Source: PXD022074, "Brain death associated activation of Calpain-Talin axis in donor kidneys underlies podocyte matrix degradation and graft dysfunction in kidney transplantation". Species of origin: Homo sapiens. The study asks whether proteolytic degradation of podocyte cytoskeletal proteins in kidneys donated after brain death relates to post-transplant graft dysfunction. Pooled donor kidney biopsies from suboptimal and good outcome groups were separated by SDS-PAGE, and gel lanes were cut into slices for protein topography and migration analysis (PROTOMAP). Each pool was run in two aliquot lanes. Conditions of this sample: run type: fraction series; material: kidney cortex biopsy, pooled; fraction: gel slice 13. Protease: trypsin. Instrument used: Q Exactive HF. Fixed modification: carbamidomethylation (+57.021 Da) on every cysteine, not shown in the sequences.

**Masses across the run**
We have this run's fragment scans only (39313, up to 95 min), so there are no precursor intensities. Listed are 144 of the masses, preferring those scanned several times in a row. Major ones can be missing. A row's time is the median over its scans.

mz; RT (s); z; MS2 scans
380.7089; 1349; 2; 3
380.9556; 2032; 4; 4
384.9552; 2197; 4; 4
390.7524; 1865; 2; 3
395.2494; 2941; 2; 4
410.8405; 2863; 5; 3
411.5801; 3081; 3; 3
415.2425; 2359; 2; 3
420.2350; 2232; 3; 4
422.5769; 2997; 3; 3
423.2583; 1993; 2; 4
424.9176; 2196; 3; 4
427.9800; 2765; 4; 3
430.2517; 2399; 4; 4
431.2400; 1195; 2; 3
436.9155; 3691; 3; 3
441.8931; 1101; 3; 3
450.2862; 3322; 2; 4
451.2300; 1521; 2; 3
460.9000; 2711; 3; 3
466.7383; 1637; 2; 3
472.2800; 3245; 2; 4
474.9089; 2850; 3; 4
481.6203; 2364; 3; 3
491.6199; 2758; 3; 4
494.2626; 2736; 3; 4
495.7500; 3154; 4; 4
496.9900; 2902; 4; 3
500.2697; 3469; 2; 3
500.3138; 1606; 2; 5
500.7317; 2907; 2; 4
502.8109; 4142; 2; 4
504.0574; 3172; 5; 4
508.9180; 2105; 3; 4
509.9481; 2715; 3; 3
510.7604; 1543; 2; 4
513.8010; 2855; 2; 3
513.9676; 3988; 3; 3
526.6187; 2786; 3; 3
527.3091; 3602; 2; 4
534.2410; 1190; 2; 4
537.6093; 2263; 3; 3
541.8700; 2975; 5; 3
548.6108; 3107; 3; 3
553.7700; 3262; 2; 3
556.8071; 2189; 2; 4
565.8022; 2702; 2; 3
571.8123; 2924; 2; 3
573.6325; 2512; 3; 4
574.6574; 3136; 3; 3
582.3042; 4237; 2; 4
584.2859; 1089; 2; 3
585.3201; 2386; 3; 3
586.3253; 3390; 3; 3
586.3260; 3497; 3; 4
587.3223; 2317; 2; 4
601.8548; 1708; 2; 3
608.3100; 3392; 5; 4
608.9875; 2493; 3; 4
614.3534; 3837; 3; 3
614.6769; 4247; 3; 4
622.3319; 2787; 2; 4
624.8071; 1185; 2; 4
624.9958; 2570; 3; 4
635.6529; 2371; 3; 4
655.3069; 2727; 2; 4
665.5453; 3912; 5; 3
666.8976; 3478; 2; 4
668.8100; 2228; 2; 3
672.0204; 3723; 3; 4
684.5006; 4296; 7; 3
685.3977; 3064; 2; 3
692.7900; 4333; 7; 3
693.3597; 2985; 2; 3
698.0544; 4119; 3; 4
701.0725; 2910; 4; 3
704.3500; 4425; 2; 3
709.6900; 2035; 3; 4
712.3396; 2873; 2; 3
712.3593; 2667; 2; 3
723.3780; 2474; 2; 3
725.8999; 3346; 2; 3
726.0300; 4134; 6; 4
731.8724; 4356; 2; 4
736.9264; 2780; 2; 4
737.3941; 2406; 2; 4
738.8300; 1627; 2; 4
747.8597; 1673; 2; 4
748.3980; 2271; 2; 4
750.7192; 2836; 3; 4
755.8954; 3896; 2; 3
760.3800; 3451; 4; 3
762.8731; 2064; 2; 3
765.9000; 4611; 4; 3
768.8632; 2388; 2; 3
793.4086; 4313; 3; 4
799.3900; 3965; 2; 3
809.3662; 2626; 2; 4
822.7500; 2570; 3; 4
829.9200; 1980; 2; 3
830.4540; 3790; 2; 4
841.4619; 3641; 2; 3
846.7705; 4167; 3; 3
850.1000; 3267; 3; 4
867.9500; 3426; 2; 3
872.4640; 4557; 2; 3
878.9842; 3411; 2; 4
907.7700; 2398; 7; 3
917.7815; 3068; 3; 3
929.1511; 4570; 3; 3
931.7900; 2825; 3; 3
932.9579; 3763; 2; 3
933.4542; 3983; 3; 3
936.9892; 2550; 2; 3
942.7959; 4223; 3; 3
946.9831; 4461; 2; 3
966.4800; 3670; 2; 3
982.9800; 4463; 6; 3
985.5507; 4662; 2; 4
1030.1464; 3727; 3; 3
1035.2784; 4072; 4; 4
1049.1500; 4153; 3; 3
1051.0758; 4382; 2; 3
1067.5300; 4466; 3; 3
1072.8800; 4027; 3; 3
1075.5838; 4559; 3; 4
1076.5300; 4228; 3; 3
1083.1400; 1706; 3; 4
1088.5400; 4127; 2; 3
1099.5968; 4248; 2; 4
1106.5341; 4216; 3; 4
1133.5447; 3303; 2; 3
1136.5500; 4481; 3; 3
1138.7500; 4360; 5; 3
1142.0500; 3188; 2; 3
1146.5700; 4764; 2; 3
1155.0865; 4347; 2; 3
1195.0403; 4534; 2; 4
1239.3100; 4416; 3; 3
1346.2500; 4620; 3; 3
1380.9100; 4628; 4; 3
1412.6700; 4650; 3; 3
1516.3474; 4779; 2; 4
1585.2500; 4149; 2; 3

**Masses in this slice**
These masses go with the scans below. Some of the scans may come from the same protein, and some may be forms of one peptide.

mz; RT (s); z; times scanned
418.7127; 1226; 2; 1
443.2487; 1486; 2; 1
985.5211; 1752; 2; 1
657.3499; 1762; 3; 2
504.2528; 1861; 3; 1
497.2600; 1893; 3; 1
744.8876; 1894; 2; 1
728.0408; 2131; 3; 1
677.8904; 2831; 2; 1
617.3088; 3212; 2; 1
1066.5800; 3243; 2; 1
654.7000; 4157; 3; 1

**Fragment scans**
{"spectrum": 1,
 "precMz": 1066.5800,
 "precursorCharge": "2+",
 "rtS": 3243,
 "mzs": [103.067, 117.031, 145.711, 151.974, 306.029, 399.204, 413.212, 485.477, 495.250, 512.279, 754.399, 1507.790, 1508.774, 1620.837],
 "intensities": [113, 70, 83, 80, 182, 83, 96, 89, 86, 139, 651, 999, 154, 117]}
Peptide candidates:
1. IGNQVLPPGASLGNGLTPEAAR (confidence 0.60)
2. none of these (confidence 0.40)
Fragment matches: 1507.790 (y_16), 754.399 (y_16(2+)), 512.279 (b_5), 413.212 (b_4), 495.250 (b_5-17)

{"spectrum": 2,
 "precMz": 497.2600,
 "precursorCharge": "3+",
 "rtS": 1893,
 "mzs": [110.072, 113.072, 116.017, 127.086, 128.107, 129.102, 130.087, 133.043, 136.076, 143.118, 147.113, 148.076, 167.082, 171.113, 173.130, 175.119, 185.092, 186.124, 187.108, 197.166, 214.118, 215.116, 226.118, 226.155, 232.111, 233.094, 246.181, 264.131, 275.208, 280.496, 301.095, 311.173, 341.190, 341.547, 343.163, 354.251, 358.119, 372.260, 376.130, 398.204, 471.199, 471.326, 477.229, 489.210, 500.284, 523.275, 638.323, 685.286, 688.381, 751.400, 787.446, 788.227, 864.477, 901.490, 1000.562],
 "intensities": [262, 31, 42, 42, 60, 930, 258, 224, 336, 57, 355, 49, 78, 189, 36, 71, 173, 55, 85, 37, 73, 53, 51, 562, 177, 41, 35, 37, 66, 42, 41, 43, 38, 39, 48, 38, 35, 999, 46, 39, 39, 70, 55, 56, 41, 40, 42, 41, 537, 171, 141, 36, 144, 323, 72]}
Peptide candidates:
1. LGGTCVNVGCVPKK via the M+1 peak (confidence 0.99)
Fragment matches: 372.260 (y_3), 129.102 (y_1-18), 226.155 (internal PK), 688.381 (y_6), 147.113 (y_1), 901.490 (y_8), 130.087 (y_1-17), 133.043 (immonium C(cam)), 171.113 (b_2), 787.446 (y_7), 214.118 (internal VN), 1000.562 (y_9), 471.326 (y_4), 275.208 (y_2), 143.118 (a_2), 489.210 (b_5), 186.124 (internal VN-28), 376.130 (internal GGTC), 311.173 (b_4-18), 471.199 (b_5-18), 354.251 (y_3-18)

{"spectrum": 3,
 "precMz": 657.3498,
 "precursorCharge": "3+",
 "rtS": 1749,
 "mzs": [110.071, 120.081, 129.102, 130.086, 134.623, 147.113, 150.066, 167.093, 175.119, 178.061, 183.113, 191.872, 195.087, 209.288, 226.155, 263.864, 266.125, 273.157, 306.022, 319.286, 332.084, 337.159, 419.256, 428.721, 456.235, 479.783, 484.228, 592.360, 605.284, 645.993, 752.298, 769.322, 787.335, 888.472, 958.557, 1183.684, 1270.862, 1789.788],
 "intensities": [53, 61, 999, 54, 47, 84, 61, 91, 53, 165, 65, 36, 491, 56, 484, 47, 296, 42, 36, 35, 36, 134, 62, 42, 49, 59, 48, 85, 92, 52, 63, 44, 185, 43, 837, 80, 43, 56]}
Peptide candidates:
1. GHAAFTSDPKPTIEVSGKK (confidence 0.90)
Fragment matches: 129.102 (y_1-18), 958.557 (y_9), 195.087 (b_2), 226.155 (internal PK), 266.125 (b_3), 787.335 (b_8), 337.159 (b_4), 167.093 (a_2), 592.360 (y_11(2+)), 147.113 (y_1), 1183.684 (y_11), 419.256 (y_4), 120.081 (immonium F), 479.783 (y_9(2+)), 130.086 (y_1-17), 110.071 (immonium H), 456.235 (a_5), 484.228 (b_5), 769.322 (b_8-18), 888.472 (y_17(2+)), 273.157 (internal SGK)

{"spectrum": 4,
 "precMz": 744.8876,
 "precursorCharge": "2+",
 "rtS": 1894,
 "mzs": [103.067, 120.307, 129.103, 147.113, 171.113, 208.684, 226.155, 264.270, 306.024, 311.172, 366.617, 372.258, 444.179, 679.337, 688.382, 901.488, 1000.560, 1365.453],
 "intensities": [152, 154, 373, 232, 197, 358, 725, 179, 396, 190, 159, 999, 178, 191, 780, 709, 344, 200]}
Peptide candidates:
1. LGGTCVNVGCVPKK (confidence 0.90)
Fragment matches: 372.258 (y_3), 688.382 (y_6), 226.155 (internal PK), 901.488 (y_8), 129.103 (y_1-18), 1000.560 (y_9), 147.113 (y_1), 171.113 (b_2), 679.337 (y_13-18(2+)), 311.172 (b_4-18)

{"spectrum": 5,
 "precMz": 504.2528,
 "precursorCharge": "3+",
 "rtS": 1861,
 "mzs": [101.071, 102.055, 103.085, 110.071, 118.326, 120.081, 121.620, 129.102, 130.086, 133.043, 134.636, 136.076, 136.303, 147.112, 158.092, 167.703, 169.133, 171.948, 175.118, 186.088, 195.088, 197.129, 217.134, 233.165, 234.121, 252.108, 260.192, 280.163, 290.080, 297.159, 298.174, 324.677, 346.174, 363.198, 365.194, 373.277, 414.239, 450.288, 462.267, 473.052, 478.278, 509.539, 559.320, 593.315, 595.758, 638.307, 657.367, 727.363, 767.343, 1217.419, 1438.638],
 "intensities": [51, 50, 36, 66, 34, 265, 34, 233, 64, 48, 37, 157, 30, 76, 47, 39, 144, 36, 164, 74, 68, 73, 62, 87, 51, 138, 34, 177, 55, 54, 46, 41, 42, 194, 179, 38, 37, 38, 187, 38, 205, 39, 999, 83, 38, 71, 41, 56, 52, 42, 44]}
Peptide candidates:
1. GHGLICEGQPVTSR (confidence 0.99)
Fragment matches: 559.320 (y_5), 478.278 (b_5), 363.198 (y_3), 462.267 (y_4), 365.194 (b_4), 280.163 (y_5(2+)), 175.118 (y_1), 169.133 (internal PV-28), 252.108 (b_3), 186.088 (internal GQ), 197.129 (internal PV), 638.307 (b_6), 195.088 (b_2), 110.071 (immonium H), 727.363 (y_13(2+)), 290.080 (internal CE), 767.343 (b_7), 101.071 (immonium Q), 102.055 (immonium E), 133.043 (immonium C(cam)), 158.092 (y_1-17), 298.174 (internal PVT), 346.174 (y_3-17)

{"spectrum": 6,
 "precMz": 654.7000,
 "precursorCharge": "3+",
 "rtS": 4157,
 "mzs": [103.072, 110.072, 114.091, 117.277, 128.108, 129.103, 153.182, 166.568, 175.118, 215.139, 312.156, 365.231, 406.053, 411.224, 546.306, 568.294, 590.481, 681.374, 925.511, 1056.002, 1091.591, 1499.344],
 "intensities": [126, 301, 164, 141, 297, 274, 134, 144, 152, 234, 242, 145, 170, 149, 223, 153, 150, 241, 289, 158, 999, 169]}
Peptide candidates: no confident match

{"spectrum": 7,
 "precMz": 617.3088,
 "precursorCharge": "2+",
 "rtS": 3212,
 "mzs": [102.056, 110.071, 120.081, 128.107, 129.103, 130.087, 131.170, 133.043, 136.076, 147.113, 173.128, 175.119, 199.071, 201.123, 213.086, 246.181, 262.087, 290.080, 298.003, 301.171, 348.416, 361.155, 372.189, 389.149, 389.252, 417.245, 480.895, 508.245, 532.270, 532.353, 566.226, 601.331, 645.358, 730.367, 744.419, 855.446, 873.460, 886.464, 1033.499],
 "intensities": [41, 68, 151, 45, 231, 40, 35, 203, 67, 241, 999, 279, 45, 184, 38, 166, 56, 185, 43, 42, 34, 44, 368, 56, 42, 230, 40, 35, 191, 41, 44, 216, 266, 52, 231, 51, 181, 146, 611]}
Peptide candidates:
1. SICEVLDLER (confidence 0.99)
Fragment matches: 173.128 (a_2), 1033.499 (y_8), 175.119 (y_1), 645.358 (y_5), 744.419 (y_6), 417.245 (y_3), 133.043 (immonium C(cam)), 532.270 (y_4), 290.080 (internal CE), 201.123 (b_2), 873.460 (y_7), 389.149 (internal CEV), 262.087 (internal CE-28), 855.446 (y_7-18), 361.155 (b_3), 102.056 (immonium E), 508.245 (y_8-18(2+))

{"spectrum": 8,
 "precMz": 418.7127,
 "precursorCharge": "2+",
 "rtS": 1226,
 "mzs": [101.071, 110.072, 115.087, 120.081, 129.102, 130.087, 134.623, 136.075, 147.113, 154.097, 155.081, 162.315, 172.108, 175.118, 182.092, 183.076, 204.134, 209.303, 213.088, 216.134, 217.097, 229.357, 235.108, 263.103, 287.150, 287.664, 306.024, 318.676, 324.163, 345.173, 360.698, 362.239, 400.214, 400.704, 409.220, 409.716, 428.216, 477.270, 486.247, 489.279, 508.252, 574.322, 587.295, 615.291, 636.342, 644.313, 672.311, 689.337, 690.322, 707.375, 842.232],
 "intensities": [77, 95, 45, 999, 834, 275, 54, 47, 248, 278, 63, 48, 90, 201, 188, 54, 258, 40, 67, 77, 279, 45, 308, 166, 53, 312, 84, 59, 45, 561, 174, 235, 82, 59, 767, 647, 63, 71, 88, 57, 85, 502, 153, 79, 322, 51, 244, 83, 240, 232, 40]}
Peptide candidates:
1. FDPDSKK (confidence 0.95)
Fragment matches: 120.081 (immonium F), 129.102 (y_1-18), 345.173 (y_6(2+)), 574.322 (y_5), 287.664 (y_5(2+)), 235.108 (a_2), 130.087 (y_1-17), 147.113 (y_1), 672.311 (b_6-18), 690.322 (b_6), 362.239 (y_3), 263.103 (b_2), 689.337 (y_6), 216.134 (internal SK), 477.270 (y_4), 213.088 (internal DP), 428.216 (internal PDSK)

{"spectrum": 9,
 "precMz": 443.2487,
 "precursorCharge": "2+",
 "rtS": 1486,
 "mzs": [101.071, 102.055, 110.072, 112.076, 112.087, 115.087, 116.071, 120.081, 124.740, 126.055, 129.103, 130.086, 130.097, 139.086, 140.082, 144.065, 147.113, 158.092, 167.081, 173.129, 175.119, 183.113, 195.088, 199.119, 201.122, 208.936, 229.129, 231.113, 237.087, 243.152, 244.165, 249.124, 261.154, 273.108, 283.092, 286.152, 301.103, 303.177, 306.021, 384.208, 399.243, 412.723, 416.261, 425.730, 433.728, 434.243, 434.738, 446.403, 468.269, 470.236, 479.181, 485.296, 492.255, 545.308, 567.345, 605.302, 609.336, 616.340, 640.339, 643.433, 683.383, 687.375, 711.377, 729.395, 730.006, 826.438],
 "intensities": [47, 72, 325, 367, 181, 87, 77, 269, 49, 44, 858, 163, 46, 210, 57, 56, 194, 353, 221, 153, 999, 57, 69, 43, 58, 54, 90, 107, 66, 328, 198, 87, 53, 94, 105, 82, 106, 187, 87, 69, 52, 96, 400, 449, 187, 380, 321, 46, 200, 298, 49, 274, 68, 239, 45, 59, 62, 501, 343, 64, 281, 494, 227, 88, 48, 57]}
Peptide candidates:
1. [+42.0106]-RAAELGAR (confidence 0.90)
Fragment matches: 175.119 (y_1), 616.340 (y_6), 687.375 (y_7), 416.261 (y_4), 434.243 (precursor-18(2+)), 158.092 (y_1-17), 640.339 (b_6), 434.738 (precursor-17(2+)), 470.236 (b_4), 683.383 (a_7), 545.308 (y_5), 711.377 (b_7), 303.177 (y_3), 112.087 (immonium R-17), 229.129 (y_2-17), 286.152 (y_3-17), 102.055 (immonium E), 199.119 (b_1)

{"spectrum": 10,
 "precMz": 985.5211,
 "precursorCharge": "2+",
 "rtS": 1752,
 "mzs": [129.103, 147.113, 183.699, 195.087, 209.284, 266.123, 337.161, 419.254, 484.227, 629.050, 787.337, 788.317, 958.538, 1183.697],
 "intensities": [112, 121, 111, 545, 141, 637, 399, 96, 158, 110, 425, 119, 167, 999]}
The same neutral mass as scan 3, in a different charge state and at about the same time. Shared peaks include that scan's b_3, b_4, b_5, b_8, y_1, y_4, y_9 and y_11.
Peptide candidates:
1. GHAAFTSDPKPTIEVSGKK (confidence 0.90)
Fragment matches: 1183.697 (y_11), 266.123 (b_3), 195.087 (b_2), 787.337 (b_8), 337.161 (b_4), 958.538 (y_9), 484.227 (b_5), 147.113 (y_1), 129.103 (y_1-18), 419.254 (y_4)

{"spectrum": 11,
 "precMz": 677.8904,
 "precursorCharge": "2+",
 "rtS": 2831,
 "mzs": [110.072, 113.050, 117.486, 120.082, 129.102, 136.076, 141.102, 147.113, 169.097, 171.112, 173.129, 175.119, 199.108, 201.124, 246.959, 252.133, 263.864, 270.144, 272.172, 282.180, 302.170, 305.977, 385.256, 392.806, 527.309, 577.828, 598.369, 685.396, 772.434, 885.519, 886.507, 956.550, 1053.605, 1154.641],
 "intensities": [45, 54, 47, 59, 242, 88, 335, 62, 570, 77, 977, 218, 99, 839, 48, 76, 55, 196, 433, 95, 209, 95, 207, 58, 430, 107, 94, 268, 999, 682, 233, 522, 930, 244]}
Peptide candidates:
1. TVTPALSSNVLPR (confidence 0.99)
Fragment matches: 772.434 (y_7), 173.129 (a_2), 1053.605 (y_10), 201.124 (b_2), 885.519 (y_8), 169.097 (internal PA), 956.550 (y_9), 272.172 (y_2), 527.309 (y_10(2+)), 141.102 (internal PA-28), 685.396 (y_6), 1154.641 (y_11), 175.119 (y_1), 302.170 (b_3), 385.256 (y_3), 270.144 (internal TPA), 577.828 (y_11(2+)), 199.108 (internal TP), 282.180 (internal PAL), 598.369 (y_5), 171.112 (internal TP-28), 252.133 (internal TPA-18)

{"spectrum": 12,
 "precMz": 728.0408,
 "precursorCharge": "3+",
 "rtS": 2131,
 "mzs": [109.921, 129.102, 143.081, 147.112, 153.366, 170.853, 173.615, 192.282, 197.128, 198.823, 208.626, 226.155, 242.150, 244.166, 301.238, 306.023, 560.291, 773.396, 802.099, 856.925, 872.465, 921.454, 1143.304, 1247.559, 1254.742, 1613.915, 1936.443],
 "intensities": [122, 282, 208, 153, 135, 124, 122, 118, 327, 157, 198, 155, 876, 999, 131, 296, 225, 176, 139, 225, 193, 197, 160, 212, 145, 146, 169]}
Peptide candidates:
1. AAVVESHKLGGTCVNVGCVPK (confidence 0.90)
Fragment matches: 244.166 (y_2), 242.150 (b_3), 197.128 (internal VP), 129.102 (y_1-18), 560.291 (y_5), 856.925 (y_16(2+)), 143.081 (b_2), 921.454 (y_17(2+)), 872.465 (y_8), 773.396 (y_7), 226.155 (y_2-18), 147.112 (y_1)

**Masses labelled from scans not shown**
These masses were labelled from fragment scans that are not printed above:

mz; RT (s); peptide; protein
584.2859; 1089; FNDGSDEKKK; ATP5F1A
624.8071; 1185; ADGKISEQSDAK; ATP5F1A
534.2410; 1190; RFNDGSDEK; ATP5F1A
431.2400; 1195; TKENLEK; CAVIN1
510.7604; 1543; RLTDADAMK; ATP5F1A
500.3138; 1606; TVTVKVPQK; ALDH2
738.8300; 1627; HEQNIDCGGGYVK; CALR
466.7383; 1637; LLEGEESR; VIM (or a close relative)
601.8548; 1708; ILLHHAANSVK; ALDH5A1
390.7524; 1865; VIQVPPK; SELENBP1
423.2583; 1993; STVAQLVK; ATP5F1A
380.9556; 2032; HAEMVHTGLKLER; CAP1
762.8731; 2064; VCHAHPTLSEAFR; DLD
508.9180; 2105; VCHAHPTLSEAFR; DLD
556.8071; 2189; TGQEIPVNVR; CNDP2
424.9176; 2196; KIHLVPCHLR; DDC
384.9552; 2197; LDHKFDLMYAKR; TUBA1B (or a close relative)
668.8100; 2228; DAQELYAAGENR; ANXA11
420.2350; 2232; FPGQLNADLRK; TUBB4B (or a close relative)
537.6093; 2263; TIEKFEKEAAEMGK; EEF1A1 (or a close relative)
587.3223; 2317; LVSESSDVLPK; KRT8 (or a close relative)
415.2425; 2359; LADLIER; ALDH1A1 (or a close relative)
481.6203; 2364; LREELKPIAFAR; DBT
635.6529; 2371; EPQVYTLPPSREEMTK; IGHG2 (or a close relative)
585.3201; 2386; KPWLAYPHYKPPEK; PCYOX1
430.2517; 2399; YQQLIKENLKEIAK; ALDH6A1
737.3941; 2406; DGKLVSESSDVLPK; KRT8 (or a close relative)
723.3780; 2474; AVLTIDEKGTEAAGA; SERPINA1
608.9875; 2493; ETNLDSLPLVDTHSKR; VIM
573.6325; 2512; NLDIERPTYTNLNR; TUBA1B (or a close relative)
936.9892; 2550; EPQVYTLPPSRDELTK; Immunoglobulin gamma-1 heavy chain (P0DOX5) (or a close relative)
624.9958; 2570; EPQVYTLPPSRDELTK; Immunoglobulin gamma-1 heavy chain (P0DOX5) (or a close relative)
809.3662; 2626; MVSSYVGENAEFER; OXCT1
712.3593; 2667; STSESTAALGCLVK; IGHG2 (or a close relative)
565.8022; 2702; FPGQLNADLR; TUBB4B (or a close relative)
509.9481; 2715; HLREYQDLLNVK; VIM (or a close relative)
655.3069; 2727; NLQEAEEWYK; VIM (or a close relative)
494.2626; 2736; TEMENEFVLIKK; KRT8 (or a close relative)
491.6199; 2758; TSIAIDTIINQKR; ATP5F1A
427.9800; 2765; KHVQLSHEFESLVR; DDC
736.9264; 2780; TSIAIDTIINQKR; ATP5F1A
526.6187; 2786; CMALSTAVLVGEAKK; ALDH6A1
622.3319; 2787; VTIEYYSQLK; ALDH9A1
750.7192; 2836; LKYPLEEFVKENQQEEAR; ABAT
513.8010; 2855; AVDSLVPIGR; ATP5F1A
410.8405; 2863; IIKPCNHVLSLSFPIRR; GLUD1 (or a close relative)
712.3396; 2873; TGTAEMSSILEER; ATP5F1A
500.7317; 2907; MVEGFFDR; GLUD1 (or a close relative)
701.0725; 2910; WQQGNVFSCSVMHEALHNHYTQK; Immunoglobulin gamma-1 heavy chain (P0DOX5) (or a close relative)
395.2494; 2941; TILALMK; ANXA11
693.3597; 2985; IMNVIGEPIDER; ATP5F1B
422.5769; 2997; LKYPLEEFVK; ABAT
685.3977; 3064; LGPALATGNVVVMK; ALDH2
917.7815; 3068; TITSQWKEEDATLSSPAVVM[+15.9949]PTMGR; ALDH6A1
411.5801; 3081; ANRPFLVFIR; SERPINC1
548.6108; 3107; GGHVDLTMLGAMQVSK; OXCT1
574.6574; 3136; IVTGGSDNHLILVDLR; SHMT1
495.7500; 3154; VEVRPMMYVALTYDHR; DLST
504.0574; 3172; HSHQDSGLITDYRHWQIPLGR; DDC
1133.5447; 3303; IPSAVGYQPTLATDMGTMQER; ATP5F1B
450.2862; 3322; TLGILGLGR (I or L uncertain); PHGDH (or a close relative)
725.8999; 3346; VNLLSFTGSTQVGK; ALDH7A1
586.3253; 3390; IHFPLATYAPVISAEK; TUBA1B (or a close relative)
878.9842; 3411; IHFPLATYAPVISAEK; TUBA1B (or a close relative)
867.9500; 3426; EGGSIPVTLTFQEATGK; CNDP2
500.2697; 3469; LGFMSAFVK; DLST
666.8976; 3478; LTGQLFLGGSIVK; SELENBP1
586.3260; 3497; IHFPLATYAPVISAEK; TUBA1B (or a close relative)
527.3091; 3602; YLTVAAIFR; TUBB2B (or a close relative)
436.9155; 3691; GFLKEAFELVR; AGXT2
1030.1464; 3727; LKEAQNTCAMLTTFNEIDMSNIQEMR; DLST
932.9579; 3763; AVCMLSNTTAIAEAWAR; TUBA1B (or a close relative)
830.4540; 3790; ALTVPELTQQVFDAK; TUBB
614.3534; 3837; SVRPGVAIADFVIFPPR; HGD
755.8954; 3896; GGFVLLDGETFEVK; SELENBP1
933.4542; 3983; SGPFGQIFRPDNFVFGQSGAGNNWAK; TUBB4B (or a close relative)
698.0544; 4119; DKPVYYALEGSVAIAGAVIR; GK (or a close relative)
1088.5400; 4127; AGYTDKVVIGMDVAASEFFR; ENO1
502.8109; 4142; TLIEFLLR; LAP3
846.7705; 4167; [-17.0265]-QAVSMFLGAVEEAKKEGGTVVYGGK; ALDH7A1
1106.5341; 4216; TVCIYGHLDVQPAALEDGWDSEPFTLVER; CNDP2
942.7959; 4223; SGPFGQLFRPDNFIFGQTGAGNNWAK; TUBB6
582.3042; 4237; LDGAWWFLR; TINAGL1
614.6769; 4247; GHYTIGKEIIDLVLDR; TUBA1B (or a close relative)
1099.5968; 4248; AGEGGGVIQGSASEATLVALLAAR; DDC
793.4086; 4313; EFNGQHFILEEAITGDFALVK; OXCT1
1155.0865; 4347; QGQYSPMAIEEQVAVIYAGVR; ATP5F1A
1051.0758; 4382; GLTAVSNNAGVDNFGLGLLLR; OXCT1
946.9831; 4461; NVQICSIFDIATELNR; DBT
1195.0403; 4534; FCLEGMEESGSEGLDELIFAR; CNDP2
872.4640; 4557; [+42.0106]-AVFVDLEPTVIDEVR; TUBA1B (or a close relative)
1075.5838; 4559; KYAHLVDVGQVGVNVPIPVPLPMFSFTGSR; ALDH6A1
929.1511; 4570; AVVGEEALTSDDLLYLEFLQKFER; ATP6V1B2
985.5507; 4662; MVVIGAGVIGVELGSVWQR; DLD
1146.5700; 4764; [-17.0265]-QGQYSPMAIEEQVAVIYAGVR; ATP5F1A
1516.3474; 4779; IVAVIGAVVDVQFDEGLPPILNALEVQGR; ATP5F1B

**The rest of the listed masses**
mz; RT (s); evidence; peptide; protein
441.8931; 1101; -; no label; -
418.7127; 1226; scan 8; FDPDSKK; LNPK
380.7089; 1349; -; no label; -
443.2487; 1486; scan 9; [+42.0106]-RAAELGAR; GSR
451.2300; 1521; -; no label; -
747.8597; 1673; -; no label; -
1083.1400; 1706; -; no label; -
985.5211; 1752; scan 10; GHAAFTSDPKPTIEVSGKK; GSR
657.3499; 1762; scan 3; GHAAFTSDPKPTIEVSGKK; GSR
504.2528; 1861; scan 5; GHGLICEGQPVTSR; FGGY
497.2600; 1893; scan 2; LGGTCVNVGCVPKK via the M+1 peak; GSR
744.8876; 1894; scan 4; LGGTCVNVGCVPKK; GSR
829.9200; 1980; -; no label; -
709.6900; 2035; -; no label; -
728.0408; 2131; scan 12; AAVVESHKLGGTCVNVGCVPK; GSR
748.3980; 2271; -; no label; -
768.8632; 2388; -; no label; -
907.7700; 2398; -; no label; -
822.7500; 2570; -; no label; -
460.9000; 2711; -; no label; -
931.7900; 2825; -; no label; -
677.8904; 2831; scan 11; TVTPALSSNVLPR; LNPK
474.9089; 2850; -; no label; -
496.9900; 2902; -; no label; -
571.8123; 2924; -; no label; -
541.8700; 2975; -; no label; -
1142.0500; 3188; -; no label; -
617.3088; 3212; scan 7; SICEVLDLER; DEK
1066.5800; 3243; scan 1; IGNQVLPPGASLGNGLTPEAAR (uncertain); FGGY, if the peptide is right
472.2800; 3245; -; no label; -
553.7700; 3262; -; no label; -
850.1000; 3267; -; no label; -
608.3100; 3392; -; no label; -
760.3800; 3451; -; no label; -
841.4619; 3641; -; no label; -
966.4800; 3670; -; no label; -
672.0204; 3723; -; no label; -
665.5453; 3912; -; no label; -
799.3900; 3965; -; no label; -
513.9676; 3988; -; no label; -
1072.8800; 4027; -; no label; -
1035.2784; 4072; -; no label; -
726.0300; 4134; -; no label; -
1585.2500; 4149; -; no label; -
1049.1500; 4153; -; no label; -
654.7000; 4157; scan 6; no label; -
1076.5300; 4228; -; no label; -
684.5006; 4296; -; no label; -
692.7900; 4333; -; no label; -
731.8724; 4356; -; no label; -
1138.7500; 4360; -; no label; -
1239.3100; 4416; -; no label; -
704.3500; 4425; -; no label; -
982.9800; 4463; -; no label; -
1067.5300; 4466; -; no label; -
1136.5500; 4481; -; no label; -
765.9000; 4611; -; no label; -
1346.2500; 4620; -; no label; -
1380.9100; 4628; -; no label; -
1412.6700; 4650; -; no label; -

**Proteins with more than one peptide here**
- Scans 2, 3, 4, 9, 10 and 12: 4 peptides of Glutathione reductase, mitochondrial (GSR, P00390). These scans cover residues 82-111 and 172-190 of its 522 residues.
- Scans 8 and 11: 2 peptides of Endoplasmic reticulum junction formation protein lunapark (LNPK, Q9C0E8). These scans cover residues 139-145 and 211-223 of its 428 residues.